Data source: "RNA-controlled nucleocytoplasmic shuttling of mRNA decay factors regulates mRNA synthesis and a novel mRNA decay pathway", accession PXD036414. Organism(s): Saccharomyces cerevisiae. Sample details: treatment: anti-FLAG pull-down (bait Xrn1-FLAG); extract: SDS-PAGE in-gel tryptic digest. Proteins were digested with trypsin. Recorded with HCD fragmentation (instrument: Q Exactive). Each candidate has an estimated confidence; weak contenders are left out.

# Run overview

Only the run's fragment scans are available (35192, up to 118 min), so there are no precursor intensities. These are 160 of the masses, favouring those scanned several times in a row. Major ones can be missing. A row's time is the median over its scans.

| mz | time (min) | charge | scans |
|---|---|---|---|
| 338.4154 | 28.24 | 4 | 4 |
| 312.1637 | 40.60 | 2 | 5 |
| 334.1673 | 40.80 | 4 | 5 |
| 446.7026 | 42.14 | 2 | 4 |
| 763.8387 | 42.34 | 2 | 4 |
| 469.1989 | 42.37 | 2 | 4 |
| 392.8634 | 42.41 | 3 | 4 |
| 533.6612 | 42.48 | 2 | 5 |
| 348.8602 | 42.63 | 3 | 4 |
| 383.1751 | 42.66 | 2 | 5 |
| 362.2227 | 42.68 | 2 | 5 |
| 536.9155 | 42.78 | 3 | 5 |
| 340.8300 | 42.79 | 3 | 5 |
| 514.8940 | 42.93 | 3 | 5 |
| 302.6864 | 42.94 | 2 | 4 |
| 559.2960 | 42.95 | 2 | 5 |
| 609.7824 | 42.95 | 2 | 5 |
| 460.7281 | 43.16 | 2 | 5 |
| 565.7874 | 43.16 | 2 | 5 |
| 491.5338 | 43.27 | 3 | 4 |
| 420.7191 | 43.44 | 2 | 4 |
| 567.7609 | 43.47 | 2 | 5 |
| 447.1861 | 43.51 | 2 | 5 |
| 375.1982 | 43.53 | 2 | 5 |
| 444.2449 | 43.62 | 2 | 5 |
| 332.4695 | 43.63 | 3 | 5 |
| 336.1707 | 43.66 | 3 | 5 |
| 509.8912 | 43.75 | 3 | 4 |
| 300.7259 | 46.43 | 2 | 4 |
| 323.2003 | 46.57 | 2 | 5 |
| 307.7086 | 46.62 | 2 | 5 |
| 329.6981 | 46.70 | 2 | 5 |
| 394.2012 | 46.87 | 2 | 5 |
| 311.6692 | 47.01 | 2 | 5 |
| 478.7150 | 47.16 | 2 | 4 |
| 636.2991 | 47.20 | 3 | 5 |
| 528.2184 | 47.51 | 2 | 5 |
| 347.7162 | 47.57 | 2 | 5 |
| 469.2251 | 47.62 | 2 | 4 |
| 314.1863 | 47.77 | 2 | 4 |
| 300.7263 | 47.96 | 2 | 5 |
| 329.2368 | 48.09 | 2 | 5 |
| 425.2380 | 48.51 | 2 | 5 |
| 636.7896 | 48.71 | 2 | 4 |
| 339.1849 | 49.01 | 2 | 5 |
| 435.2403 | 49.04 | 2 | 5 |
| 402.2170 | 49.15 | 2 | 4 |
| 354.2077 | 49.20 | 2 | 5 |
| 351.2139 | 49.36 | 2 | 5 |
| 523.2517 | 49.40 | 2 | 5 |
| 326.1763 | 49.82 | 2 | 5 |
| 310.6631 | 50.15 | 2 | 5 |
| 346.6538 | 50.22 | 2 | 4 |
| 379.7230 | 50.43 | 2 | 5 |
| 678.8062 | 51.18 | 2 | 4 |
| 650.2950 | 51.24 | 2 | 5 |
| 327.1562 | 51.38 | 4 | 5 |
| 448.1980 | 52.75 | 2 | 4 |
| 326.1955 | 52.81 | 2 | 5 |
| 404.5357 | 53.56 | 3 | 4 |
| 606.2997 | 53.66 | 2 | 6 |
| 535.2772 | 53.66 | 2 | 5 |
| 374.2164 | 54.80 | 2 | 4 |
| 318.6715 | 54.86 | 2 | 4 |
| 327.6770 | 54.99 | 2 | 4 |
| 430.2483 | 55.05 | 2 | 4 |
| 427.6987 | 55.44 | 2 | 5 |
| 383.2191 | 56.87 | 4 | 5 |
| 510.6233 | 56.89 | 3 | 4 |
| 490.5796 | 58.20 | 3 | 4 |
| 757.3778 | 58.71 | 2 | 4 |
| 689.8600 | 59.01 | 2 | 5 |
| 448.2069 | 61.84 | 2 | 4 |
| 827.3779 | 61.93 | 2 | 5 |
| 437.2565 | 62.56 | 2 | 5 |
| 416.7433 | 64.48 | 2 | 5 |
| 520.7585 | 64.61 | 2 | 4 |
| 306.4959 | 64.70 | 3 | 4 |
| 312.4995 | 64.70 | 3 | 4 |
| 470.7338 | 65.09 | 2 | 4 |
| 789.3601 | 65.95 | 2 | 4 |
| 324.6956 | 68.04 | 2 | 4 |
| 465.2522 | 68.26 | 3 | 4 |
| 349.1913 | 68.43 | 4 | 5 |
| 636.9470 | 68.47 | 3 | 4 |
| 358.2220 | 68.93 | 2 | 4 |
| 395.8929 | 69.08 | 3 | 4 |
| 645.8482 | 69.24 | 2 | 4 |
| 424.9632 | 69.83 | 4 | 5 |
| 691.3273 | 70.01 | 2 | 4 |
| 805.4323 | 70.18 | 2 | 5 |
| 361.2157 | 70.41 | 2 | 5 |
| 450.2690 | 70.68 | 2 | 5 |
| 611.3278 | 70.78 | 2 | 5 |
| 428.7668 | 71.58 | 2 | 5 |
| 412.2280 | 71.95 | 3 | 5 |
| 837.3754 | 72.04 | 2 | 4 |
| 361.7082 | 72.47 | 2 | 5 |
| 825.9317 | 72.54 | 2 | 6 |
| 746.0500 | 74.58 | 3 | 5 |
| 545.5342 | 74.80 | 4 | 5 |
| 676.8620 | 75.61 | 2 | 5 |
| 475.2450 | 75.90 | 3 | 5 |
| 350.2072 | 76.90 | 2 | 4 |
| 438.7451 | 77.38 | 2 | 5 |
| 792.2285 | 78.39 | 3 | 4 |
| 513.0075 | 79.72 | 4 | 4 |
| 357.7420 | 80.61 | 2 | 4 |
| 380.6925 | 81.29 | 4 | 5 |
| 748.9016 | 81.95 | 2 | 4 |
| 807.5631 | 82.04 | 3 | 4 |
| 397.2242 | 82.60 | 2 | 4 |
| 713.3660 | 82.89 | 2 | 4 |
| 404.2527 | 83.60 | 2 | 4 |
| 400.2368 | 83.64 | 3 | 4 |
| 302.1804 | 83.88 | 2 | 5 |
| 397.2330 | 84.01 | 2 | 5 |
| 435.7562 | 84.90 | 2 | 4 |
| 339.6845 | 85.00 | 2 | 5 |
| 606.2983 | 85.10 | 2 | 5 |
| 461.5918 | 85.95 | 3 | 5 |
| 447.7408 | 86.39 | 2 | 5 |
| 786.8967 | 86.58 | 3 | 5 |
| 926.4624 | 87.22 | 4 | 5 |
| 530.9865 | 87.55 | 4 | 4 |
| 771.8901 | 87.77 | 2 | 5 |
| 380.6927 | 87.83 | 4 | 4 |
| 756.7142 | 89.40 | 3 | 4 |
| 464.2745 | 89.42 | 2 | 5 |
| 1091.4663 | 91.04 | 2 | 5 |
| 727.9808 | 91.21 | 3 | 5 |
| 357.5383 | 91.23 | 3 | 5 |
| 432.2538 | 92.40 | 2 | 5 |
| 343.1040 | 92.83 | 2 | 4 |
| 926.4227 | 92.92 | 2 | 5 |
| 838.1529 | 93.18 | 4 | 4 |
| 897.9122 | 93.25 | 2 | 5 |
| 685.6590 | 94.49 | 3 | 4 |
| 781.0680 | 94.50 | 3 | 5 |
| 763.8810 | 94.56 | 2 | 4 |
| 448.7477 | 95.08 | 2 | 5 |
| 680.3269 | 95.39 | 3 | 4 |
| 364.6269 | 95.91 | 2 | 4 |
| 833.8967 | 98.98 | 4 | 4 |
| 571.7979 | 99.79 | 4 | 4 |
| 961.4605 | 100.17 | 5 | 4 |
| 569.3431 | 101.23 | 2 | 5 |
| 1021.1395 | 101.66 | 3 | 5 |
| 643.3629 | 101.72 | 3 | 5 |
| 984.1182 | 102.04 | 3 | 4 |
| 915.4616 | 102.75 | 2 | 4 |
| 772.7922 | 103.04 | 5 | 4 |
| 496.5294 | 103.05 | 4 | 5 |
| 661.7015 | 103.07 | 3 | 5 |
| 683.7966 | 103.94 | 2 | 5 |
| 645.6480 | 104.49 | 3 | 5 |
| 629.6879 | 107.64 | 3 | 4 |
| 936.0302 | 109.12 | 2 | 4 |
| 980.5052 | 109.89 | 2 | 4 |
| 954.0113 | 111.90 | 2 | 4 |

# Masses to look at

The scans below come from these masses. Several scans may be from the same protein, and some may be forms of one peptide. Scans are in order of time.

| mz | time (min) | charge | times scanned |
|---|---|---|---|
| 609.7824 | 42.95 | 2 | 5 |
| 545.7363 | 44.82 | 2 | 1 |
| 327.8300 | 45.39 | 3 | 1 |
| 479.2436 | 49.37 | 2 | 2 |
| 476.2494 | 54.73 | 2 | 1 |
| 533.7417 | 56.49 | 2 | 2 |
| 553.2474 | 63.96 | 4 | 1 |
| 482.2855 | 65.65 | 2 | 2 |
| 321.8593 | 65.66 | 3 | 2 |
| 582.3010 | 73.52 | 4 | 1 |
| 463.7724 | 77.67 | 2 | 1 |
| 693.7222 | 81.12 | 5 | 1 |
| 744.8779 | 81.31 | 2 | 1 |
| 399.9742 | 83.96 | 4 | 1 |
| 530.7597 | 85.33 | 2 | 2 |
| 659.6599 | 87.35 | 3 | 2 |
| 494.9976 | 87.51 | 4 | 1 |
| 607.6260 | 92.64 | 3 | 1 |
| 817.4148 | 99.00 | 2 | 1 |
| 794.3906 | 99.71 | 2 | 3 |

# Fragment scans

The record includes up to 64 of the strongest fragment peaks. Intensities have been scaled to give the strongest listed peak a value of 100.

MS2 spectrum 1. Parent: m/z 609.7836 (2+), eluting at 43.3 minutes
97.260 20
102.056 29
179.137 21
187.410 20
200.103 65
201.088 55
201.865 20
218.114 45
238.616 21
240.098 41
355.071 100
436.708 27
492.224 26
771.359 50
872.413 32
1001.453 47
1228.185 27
Annotation: 218.114 [y2 +QA], 771.359 [b6], 872.413 [b7 +T], 436.708 [b7^2], 1001.453 [b8 +E], 200.103 [y2-H2O], 201.088 [y2-NH3], 492.224 [b8-H2O^2], 102.056 [immonium E]
Possible identities:
- KEQEQQTEQA (prob. 90%)

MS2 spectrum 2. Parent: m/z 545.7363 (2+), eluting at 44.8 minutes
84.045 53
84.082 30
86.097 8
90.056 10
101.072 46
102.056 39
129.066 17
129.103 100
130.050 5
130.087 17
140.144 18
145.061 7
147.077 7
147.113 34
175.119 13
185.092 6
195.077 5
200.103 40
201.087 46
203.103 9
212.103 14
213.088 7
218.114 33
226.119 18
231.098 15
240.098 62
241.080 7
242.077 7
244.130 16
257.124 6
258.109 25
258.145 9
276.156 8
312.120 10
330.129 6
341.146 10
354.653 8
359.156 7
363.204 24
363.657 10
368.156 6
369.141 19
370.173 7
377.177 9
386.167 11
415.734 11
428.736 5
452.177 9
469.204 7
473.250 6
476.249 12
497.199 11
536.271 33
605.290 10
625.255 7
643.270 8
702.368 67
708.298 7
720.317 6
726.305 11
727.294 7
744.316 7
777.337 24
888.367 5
Against scan 1, this peptide measures about 128.09 Da lighter. Recurring here: scan 1's y2. Moved by the same mass: that scan's b6 to 643.270 (b5 here), b7 to 744.316 (b6 here).
Annotation: 90.056 [y1 +A], 218.114 [y2 +Q], 258.109 [b2 +EQ], 643.270 [b5 +EQQ], 744.316 [b6 +T], 200.103 [y2-H2O], 201.087 [y2-NH3], 330.129 [y3-NH3], 240.098 [b2-H2O], 241.080 [b2-NH3], 369.141 [b3-H2O], 497.199 [b4-H2O], 625.255 [b5-H2O], 726.305 [b6-H2O], 727.294 [b6-NH3], 102.056 [a1], 359.156 [a3], 368.156 [int. QEQ-H2O], 386.167 [int. QEQ], 84.045 [immonium E-H2O], 101.072 [immonium Q]
Possible identities:
- EQEQQTEQA (prob. 98%)

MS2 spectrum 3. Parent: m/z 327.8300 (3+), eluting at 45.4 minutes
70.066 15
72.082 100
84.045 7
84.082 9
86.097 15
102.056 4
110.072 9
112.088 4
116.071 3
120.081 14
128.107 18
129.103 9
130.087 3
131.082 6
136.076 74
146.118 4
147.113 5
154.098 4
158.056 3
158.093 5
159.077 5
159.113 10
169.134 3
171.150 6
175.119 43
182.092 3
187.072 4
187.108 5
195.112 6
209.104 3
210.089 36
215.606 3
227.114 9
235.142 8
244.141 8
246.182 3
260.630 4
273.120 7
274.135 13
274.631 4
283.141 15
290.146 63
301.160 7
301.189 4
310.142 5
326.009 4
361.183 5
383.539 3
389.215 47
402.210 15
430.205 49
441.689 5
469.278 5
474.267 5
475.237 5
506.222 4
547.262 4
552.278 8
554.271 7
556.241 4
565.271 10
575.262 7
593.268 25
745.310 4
Annotation: 175.119 [y1 +R], 290.146 [y2 +D], 389.215 [y3 +V], 195.112 [y3^2], 552.278 [y4 +Y], 244.141 [b2 +SR], 301.160 [b3 +G], 430.205 [b4 +E], 215.606 [b4^2], 593.268 [b5 +Y], 158.093 [y1-NH3], 273.120 [y2-NH3], 227.114 [b2-NH3], 575.262 [b5-H2O], 402.210 [a4], 565.271 [a5], 159.077 [int. GE-CO], 187.072 [int. GE], 72.082 [immonium V], 84.045 [immonium E-H2O], 102.056 [immonium E], 112.088 [immonium R-NH3], 136.076 [immonium Y]
Possible identities:
- SRGEYVDR (prob. 99%)

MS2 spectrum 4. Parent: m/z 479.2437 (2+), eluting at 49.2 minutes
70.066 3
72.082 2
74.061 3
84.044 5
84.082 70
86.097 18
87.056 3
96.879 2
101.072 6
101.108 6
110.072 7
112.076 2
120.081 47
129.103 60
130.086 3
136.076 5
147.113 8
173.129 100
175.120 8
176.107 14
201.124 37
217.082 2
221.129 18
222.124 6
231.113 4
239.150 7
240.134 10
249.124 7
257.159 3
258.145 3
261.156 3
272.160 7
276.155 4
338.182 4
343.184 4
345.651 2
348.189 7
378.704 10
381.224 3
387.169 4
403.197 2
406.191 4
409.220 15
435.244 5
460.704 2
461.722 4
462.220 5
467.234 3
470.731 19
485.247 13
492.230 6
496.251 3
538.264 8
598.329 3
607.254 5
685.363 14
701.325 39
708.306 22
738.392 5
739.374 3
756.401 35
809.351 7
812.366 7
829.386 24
Annotation: 175.120 [y1 +R], 338.182 [y2 +Y], 409.220 [y3 +A], 538.264 [y4 +E], 701.325 [y5 +Y], 829.386 [y6 +Q], 257.159 [b2 +KQ], 812.366 [y6-NH3], 406.191 [y6-H2O^2], 239.150 [b2-H2O], 240.134 [b2-NH3], 403.197 [b3-NH3], 101.108 [a1], 470.731 [precursor-NH3^2], 84.044 [immonium E-H2O], 84.082 [immonium K-NH3], 101.072 [immonium Q], 136.076 [immonium Y]
Possible identities:
- KQYEAYR (prob. 99%)
Further peaks fit a co-eluting peptide: SLASIHSNK, charge 2, m/z 478.76; its peaks: 147.113 [y1], 201.124 [b2], 261.156 [y2], 272.160 [b3], 348.189 [y3], 485.247 [y4], 598.329 [y5], 685.363 [y6], 756.401 [y7]

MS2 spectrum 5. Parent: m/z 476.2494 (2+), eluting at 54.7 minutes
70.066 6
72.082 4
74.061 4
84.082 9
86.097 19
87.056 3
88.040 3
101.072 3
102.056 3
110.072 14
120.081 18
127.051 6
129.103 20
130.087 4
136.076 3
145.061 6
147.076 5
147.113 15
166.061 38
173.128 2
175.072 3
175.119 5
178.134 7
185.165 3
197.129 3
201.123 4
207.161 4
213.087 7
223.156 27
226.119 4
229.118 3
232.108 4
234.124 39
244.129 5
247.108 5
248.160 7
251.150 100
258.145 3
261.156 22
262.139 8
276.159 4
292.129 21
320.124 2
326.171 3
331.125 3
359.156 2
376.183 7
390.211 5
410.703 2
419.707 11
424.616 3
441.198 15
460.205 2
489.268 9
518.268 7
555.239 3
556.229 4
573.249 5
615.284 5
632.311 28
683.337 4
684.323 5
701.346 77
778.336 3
Annotation: 147.113 [y1 +K], 261.156 [y2 +N], 376.183 [y3 +D], 489.268 [y4 +I], 701.346 [y6 +PD], 419.707 [y7^2 +H], 251.150 [b2 +LH], 129.103 [y1-H2O], 130.087 [y1-NH3], 244.129 [y2-NH3], 359.156 [y3-NH3], 683.337 [y6-H2O], 684.323 [y6-NH3], 410.703 [y7-H2O^2], 223.156 [a2], 201.123 [int. DI-CO], 213.087 [int. PD], 229.118 [int. DI], 326.171 [int. PDI], 441.198 [int. PDID], 555.239 [int. PDIDN], 70.066 [immonium P], 84.082 [immonium K-NH3], 86.097 [immonium L/I], 87.056 [immonium N], 88.040 [immonium D], 110.072 [immonium H]
Possible identities:
- LHPDIDNK (prob. 99%)

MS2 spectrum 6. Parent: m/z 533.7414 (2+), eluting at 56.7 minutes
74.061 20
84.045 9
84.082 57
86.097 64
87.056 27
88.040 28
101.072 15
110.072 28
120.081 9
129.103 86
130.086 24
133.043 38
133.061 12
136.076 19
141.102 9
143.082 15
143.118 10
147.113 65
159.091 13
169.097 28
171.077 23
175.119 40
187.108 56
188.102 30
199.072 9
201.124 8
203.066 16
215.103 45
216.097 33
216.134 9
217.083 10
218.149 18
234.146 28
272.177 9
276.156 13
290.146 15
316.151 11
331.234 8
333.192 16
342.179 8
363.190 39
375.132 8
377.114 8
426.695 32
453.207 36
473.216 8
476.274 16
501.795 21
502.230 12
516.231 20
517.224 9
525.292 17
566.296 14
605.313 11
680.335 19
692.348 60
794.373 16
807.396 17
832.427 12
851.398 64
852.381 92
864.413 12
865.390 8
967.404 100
Annotation: 147.113 [y1 +K], 276.156 [y2 +E], 363.190 [y3 +S], 476.274 [y4 +L], 605.313 [y5 +E], 692.348 [y6 +S], 852.381 [y7 +C[Carbamidomethyl]], 426.695 [y7^2], 967.404 [y8 +D], 215.103 [b2 +VD], 375.132 [b3 +C[Carbamidomethyl]], 129.103 [y1-H2O], 130.086 [y1-NH3], 187.108 [a2], 377.114 [int. C[Carbamidomethyl]SE], 84.045 [immonium E-H2O], 84.082 [immonium K-NH3], 86.097 [immonium L/I], 88.040 [immonium D], 133.043 [immonium C(cam)]
Possible identities:
- VDC[Carbamidomethyl]SELSEK (prob. 99%)

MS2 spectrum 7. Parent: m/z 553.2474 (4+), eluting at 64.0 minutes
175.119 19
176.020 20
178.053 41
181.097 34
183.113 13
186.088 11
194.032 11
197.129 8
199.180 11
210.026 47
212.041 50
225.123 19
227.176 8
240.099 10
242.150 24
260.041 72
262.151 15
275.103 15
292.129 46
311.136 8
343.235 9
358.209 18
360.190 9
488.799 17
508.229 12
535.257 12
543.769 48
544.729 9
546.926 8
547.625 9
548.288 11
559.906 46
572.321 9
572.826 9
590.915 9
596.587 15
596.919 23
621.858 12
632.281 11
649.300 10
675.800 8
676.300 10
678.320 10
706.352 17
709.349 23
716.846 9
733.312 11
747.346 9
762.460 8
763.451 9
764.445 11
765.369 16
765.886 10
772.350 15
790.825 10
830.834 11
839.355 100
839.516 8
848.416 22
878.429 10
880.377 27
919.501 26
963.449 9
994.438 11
Annotation: 360.190 [y6^2], 848.416 [y7 +E], 963.449 [y8 +D], 632.281 [y10^2 +HY], 675.800 [y11^2 +S], 733.312 [y12^2 +D], 790.825 [y13^2 +D], 839.355 [y14^2 +P], 559.906 [y14^3], 292.129 [b2 +YQ], 572.321 [y5-H2O], 830.834 [y14-NH3^2], 275.103 [b2-NH3], 880.377 [b14-NH3^2], 676.300 [y11^2 13C]
Possible identities:
- YQLQPDDSHYDEEREASK (prob. 99%)

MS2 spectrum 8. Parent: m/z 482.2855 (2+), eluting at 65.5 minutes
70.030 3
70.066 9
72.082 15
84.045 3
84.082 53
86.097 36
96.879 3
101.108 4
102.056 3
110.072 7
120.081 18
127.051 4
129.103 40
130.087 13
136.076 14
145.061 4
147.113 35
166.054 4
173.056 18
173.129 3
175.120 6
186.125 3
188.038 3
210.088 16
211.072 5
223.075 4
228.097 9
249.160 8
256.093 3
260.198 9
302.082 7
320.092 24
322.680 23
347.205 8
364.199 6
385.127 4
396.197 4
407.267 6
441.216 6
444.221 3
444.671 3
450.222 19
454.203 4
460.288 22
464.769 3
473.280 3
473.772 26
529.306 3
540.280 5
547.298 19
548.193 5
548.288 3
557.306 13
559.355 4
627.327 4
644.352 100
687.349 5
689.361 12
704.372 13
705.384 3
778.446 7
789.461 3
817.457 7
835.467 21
Annotation: 147.113 [y1 +K], 260.198 [y2 +I], 407.267 [y3 +F], 778.446 [y7], 835.467 [y8 +G], 186.125 [b2 +KG], 444.221 [b5 +SGN], 557.306 [b6 +I], 704.372 [b7 +F], 817.457 [b8 +I], 129.103 [y1-H2O], 130.087 [y1-NH3], 540.280 [b6-NH3], 687.349 [b7-NH3], 101.108 [a1], 529.306 [a6], 789.461 [a8], 473.280 [precursor-H2O^2], 473.772 [precursor-NH3^2], 84.082 [immonium K-NH3], 86.097 [immonium L/I], 120.081 [immonium F]
Possible identities:
- KGSGNIFIK (prob. 99%)

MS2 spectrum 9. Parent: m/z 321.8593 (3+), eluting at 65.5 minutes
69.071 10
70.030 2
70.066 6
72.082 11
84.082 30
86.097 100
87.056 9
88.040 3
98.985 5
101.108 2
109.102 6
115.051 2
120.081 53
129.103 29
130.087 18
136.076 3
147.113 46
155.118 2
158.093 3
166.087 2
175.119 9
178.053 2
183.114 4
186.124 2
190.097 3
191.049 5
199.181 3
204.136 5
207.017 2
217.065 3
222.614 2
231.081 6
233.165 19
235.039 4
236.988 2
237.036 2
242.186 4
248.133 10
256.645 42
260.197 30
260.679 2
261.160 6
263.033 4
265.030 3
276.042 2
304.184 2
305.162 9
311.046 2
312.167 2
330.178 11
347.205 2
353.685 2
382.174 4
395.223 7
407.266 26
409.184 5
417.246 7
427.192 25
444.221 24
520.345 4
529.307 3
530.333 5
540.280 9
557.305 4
Same neutral mass as scan 8, at another charge and at about the same time. The peaks in common include that scan's b2, b5, b6, y1, y2 and y3.
Annotation: 147.113 [y1 +K], 260.197 [y2 +I], 407.266 [y3 +F], 204.136 [y3^2], 520.345 [y4 +I], 260.679 [y4^2], 186.124 [b2 +KG], 330.178 [b4 +SG], 444.221 [b5 +N], 222.614 [b5^2], 557.305 [b6 +I], 129.103 [y1-H2O], 130.087 [y1-NH3], 242.186 [y2-H2O], 312.167 [b4-H2O], 427.192 [b5-NH3], 540.280 [b6-NH3], 101.108 [a1], 529.307 [a6], 233.165 [int. IF-CO], 261.160 [int. IF], 84.082 [immonium K-NH3], 86.097 [immonium L/I], 87.056 [immonium N], 120.081 [immonium F]
Possible identities:
- KGSGNIFIK (prob. 99%)

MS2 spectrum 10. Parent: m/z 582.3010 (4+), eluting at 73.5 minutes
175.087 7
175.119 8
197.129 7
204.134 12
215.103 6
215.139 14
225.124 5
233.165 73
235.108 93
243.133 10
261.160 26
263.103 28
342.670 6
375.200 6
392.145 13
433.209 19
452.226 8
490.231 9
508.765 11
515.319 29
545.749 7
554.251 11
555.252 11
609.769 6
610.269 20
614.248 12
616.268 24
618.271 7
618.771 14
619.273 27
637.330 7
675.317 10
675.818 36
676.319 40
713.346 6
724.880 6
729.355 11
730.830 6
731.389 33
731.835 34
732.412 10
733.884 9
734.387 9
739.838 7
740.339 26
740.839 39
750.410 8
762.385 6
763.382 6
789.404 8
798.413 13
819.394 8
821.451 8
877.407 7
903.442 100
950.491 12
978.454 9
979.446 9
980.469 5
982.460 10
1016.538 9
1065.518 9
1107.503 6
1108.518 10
Annotation: none
Possible identities: no peptide assigned

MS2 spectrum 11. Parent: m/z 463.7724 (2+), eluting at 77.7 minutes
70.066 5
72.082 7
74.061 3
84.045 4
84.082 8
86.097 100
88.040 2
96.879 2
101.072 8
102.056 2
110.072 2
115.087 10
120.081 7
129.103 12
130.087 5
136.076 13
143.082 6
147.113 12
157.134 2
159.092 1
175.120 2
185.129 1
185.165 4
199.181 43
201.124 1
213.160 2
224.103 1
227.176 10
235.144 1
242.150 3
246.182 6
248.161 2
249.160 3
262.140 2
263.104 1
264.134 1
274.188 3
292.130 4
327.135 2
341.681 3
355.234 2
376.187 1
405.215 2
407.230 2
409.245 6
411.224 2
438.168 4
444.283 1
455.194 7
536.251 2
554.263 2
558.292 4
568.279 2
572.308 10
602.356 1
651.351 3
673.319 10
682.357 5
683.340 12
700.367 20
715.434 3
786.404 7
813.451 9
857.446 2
Annotation: 147.113 [y1 +K], 246.182 [y2 +V], 409.245 [y3 +Y], 572.308 [y4 +Y], 700.367 [y5 +Q], 813.451 [y6 +L], 407.230 [y6^2], 227.176 [b2 +LL], 355.234 [b3 +Q], 129.103 [y1-H2O], 130.087 [y1-NH3], 683.340 [y5-NH3], 199.181 [a2], 242.150 [int. LQ], 264.134 [int. QY-CO], 292.130 [int. QY], 327.135 [int. YY], 405.215 [int. LQY], 455.194 [int. QYY], 554.263 [int. QYYV], 568.279 [int. LQYY], 72.082 [immonium V], 84.045 [immonium Q-NH3], 84.082 [immonium K-NH3], 86.097 [immonium L/I], 101.072 [immonium Q], 136.076 [immonium Y]
Possible identities:
- LLQYYVK (prob. 99%)

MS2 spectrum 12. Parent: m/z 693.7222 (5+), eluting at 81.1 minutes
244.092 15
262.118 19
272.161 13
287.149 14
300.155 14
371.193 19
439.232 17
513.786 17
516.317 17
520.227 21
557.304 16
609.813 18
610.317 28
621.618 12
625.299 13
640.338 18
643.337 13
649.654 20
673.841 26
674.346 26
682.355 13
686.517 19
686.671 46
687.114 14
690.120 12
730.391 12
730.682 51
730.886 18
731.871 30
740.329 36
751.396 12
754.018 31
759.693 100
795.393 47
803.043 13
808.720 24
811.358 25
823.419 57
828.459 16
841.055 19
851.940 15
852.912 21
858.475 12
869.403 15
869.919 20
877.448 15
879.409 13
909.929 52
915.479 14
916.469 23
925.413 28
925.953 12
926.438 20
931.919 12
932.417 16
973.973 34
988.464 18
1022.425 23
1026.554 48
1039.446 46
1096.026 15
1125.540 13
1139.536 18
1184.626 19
Annotation: none
Possible identities: unidentified

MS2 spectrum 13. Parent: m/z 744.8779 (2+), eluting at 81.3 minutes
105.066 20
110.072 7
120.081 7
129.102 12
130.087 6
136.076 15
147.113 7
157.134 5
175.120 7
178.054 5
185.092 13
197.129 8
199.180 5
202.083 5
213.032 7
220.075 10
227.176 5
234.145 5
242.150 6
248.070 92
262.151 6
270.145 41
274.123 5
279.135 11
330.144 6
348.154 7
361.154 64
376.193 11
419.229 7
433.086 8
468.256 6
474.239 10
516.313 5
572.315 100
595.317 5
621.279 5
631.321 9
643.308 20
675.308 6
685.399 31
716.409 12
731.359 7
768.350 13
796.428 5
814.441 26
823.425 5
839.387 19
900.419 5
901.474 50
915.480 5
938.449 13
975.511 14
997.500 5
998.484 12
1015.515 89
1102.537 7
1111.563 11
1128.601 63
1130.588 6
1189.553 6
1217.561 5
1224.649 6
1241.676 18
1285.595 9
Annotation: 175.120 [y1 +R], 262.151 [y2 +S], 376.193 [y3 +N], 572.315 [y5 +PV], 685.399 [y6 +L], 814.441 [y7 +E], 901.474 [y8 +S], 1015.515 [y9 +N], 1128.601 [y10 +L], 1241.676 [y11 +I], 248.070 [b2 +SC[Carbamidomethyl]], 361.154 [b3 +I], 474.239 [b4 +L], 675.308 [b6 +NS], 796.428 [y7-H2O], 997.500 [y9-H2O], 998.484 [y9-NH3], 1224.649 [y11-NH3], 900.419 [b8-NH3], 220.075 [a2], 197.129 [int. PV], 199.180 [int. IL-CO], 202.083 [int. NS], 227.176 [int. IL], 274.123 [int. C[Carbamidomethyl]I]
Possible identities:
- SC[Carbamidomethyl]ILNSELPVNSR (prob. 99%)

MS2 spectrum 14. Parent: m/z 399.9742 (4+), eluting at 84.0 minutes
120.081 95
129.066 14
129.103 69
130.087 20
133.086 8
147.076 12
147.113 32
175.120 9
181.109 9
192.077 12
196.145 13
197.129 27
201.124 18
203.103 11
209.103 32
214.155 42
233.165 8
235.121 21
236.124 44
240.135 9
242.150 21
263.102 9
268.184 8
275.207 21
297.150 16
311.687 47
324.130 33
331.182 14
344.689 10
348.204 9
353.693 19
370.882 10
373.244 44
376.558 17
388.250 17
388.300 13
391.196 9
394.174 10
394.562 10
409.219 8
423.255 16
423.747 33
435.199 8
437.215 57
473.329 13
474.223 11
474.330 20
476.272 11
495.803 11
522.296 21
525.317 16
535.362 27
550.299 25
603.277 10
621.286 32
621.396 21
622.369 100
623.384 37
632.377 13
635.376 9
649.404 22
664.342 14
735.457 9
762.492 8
Annotation: 147.113 [y1 +K], 388.250 [y3 +LQ], 525.317 [y4 +H], 622.369 [y5 +P], 311.687 [y5^2], 735.457 [y6 +I], 474.223 [b4], 621.286 [b5 +F], 129.103 [y1-H2O], 130.087 [y1-NH3], 423.747 [y7-NH3^2], 603.277 [b5-H2O], 203.103 [a2], 348.204 [int. IPH], 391.196 [int. KDF], 120.081 [immonium F]
Possible identities:
- TEKDFIQIPHLQK (prob. 99%)
Further peaks fit a co-eluting peptide: AHDLLNFIKK, charge 3, m/z 400.24; its peaks: 209.103 [b2], 275.207 [y2], 324.130 [b3], 437.215 [b4], 535.362 [y4], 550.299 [b5], 649.404 [y5], 664.342 [b6], 762.492 [y6]

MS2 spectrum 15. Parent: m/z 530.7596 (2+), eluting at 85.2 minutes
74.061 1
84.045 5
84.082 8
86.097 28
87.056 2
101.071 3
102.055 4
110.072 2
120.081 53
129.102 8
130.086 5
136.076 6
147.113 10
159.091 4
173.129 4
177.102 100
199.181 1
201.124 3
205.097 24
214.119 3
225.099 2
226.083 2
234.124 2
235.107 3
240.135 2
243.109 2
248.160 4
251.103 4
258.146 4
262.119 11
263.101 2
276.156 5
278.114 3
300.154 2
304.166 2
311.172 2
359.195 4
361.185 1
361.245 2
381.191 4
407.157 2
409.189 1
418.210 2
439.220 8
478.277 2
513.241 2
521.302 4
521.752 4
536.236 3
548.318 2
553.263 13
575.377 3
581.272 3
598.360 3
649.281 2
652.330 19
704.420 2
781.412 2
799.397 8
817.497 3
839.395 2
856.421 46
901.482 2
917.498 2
Annotation: 147.113 [y1 +K], 276.156 [y2 +E], 439.220 [y3 +Y], 553.263 [y4 +N], 652.330 [y5 +V], 799.397 [y6 +F], 856.421 [y7 +G], 205.097 [b2 +GF], 262.119 [b3 +G], 409.189 [b4 +F], 129.102 [y1-H2O], 130.086 [y1-NH3], 258.146 [y2-H2O], 536.236 [y4-NH3], 839.395 [y7-NH3], 177.102 [a2], 234.124 [a3], 381.191 [a4], 521.752 [precursor-H2O^2], 214.119 [int. VN], 278.114 [int. NY], 304.166 [int. GFV], 361.185 [int. FVN], 407.157 [int. NYE], 418.210 [int. GFVN], 84.045 [immonium E-H2O], 84.082 [immonium K-NH3], 87.056 [immonium N], 102.055 [immonium E], 120.081 [immonium F], 136.076 [immonium Y]
Possible identities:
- GFGFVNYEK (prob. 99%)

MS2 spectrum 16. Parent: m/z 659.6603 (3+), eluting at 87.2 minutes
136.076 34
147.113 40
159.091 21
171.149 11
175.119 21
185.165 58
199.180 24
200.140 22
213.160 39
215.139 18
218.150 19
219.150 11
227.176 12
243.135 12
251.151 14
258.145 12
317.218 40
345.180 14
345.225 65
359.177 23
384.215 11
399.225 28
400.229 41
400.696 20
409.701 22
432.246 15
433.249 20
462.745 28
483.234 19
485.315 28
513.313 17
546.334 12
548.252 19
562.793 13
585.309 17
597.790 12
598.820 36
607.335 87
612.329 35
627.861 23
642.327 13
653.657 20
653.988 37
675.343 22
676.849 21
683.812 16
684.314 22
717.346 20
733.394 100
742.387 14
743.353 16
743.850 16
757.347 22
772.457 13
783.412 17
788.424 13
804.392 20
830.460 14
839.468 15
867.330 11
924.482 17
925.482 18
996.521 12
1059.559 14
Annotation: 147.113 [y1 +K], 218.150 [y2 +A], 317.218 [y3 +V], 996.521 [y9], 483.234 [b3 +RYY], 717.346 [b5 +PH], 359.177 [b5^2], 409.701 [b6^2 +T], 548.252 [b8^2 +YN], 597.790 [b9^2 +V], 683.812 [b11^2 +DG], 757.347 [b12^2 +F], 200.140 [y2-H2O], 400.696 [b6-H2O^2], 653.657 [precursor-H2O^3], 653.988 [precursor-NH3^3], 136.076 [immonium Y], 684.314 [b11^2 13C]
Possible identities:
- RYYPHTYNVDGFFVAK (prob. 99%)

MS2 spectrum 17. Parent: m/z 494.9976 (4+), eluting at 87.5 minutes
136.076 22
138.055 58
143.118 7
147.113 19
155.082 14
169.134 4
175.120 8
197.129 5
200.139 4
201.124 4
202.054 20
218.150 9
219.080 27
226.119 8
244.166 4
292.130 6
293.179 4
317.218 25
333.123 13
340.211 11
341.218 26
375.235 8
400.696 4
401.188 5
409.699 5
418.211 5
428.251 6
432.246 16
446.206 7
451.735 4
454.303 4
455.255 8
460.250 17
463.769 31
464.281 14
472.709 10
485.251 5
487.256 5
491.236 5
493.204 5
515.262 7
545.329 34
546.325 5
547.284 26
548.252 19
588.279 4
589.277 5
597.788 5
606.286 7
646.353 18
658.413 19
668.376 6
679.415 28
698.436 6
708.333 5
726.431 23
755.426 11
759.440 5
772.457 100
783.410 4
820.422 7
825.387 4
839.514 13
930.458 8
The same neutral mass as scan 16, at another charge and at about the same time. Recurring here: that scan's b6^2, b8^2, b9^2, y1, y2 and y3.
Annotation: 147.113 [y1 +K], 218.150 [y2 +A], 317.218 [y3 +V], 464.281 [y4 +F], 668.376 [y6 +GF], 783.410 [y7 +D], 409.699 [b6^2], 491.236 [b7^2 +Y], 548.252 [b8^2 +N], 597.788 [b9^2 +V], 200.139 [y2-H2O], 201.124 [y2-NH3], 400.696 [b6-H2O^2], 401.188 [b6-NH3^2], 589.277 [b9-NH3^2], 136.076 [immonium Y]
Possible identities:
- RYYPHTYNVDGFFVAK (prob. 99%)
Further peaks fit a co-eluting peptide: YQNSLPVPQLPPK, charge 3, m/z 494.28; its peaks: 244.166 [y2], 292.130 [b2], 341.218 [y3], 454.303 [y4], 493.204 [b4], 606.286 [b5], 679.415 [y6]

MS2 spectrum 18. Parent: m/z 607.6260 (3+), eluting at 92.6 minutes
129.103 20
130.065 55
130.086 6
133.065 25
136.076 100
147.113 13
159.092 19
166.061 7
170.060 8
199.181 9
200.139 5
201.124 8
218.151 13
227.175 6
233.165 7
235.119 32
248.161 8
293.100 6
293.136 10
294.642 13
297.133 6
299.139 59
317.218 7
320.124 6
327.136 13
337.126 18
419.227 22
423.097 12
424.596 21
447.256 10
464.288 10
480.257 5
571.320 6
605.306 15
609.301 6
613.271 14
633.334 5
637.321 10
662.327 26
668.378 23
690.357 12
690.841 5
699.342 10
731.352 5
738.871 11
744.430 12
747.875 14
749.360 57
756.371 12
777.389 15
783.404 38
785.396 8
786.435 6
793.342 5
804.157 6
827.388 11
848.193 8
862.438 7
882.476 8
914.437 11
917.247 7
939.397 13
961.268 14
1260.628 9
Relative to scan 16, the neutral mass is about 156.10 Da lighter. Shared peaks include that scan's y1, y2 and y3. Shifted by that mass: scan 16's b3 to 327.136 (b2 here).
Annotation: 147.113 [y1 +K], 218.151 [y2 +A], 317.218 [y3 +V], 464.288 [y4 +F], 668.378 [y6 +GF], 783.404 [y7 +D], 882.476 [y8 +V], 1260.628 [y11 +TYN], 699.342 [y12^2 +H], 747.875 [y13^2 +P], 327.136 [b2 +YY], 939.397 [b7], 129.103 [y1-H2O], 130.086 [y1-NH3], 200.139 [y2-H2O], 201.124 [y2-NH3], 447.256 [y4-NH3], 690.841 [y12-NH3^2], 738.871 [y13-H2O^2], 299.139 [a2], 320.124 [int. DGF], 613.271 [int. PHTYN], 136.076 [immonium Y]
Possible identities:
- YYPHTYNVDGFFVAK (prob. 99%)

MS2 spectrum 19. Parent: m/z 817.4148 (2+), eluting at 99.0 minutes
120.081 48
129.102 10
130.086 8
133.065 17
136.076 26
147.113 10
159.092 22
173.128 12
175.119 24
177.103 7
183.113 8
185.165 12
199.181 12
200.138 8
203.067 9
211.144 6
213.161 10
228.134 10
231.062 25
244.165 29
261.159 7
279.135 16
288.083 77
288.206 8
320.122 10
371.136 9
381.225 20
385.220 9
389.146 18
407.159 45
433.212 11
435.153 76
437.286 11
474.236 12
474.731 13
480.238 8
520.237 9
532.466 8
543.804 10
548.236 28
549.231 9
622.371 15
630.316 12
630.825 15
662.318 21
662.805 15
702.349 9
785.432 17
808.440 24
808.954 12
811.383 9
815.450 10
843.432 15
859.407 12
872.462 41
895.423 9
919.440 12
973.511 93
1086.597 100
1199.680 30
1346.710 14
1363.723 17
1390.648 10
Annotation: 147.113 [y1 +K], 244.165 [y2 +P], 381.225 [y3 +H], 622.371 [y5 +LQ], 785.432 [y6 +Y], 872.462 [y7 +S], 973.511 [y8 +T], 1086.597 [y9 +L], 543.804 [y9^2], 1199.680 [y10 +I], 231.062 [b2 +DD], 288.083 [b3 +G], 435.153 [b4 +F], 548.236 [b5 +I], 129.102 [y1-H2O], 130.086 [y1-NH3], 203.067 [a2], 407.159 [a4], 520.237 [a5], 261.159 [int. FI], 320.122 [int. DGF], 433.212 [int. DGFI], 120.081 [immonium F], 136.076 [immonium Y]
Possible identities:
- DDGFILTSYLQHPK (prob. 99%)

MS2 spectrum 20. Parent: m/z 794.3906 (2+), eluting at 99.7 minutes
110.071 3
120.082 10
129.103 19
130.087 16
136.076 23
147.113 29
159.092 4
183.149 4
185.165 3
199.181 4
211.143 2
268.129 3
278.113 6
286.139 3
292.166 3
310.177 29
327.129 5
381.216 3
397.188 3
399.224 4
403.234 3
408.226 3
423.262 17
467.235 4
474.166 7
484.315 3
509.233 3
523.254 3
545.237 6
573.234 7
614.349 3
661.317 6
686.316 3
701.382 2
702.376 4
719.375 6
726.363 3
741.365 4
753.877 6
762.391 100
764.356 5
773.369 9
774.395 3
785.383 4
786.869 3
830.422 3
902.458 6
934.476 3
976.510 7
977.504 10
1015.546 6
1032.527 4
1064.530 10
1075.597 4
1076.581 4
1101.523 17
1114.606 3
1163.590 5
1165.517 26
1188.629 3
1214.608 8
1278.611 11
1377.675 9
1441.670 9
Annotation: 147.113 [y1 +K], 614.349 [y6], 701.382 [y7 +S], 830.422 [y8 +E], 977.504 [y9 +F], 1064.530 [y10 +S], 1163.590 [y11 +V], 278.113 [b3 +GYG], 1441.670 [b14], 129.103 [y1-H2O], 130.087 [y1-NH3], 785.383 [precursor-H2O^2], 120.082 [immonium F], 136.076 [immonium Y]
Possible identities:
- GYGFVSFESPLDAAK (prob. 99%)

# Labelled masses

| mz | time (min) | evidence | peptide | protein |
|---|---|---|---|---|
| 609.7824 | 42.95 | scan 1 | KEQEQQTEQA | PAB1 |
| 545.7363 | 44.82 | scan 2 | EQEQQTEQA | PAB1 |
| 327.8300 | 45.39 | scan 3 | SRGEYVDR | NOP2 |
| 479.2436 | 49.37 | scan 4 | KQYEAYR | PAB1 |
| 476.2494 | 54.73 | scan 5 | LHPDIDNK | PAB1 |
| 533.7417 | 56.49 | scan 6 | VDC[Carbamidomethyl]SELSEK | HSP104 |
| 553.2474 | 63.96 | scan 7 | YQLQPDDSHYDEEREASK | YCK2 |
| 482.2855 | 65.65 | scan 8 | KGSGNIFIK | PAB1 |
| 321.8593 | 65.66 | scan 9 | KGSGNIFIK | PAB1 |
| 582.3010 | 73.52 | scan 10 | not assigned | - |
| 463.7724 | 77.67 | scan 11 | LLQYYVK | DBP9 |
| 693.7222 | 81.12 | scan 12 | not assigned | - |
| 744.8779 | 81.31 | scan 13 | SC[Carbamidomethyl]ILNSELPVNSR | DBP9 |
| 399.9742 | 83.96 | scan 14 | TEKDFIQIPHLQK | NOP2 |
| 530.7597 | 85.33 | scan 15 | GFGFVNYEK | PAB1 |
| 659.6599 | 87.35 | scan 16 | RYYPHTYNVDGFFVAK | NOP2 |
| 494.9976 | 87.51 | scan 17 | RYYPHTYNVDGFFVAK | NOP2 |
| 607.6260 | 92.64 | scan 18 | YYPHTYNVDGFFVAK | NOP2 |
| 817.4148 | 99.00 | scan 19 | DDGFILTSYLQHPK | NRP1 |
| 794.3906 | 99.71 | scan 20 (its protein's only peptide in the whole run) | GYGFVSFESPLDAAK | YGR250C (rests on one peptide) |

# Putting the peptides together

- Scans 1, 2, 4, 5, 8, 9 and 15: 6 peptides of Polyadenylate-binding protein, cytoplasmic and nuclear (PAB1, P04147). These scans cover residues 123-131, 133-140, 260-268, 306-312 and 568-577 of its 577 residues.
- Scans 3, 14, 16, 17 and 18: 4 peptides of 25S rRNA (cytosine(2870)-C(5))-methyltransferase (NOP2, P40991). These scans cover residues 223-230, 441-453 and 530-545 of its 618 residues.
- Scans 11 and 13: 2 peptides of ATP-dependent RNA helicase DBP9 (DBP9, Q06218). These scans cover residues 247-253 and 300-312 of its 594 residues.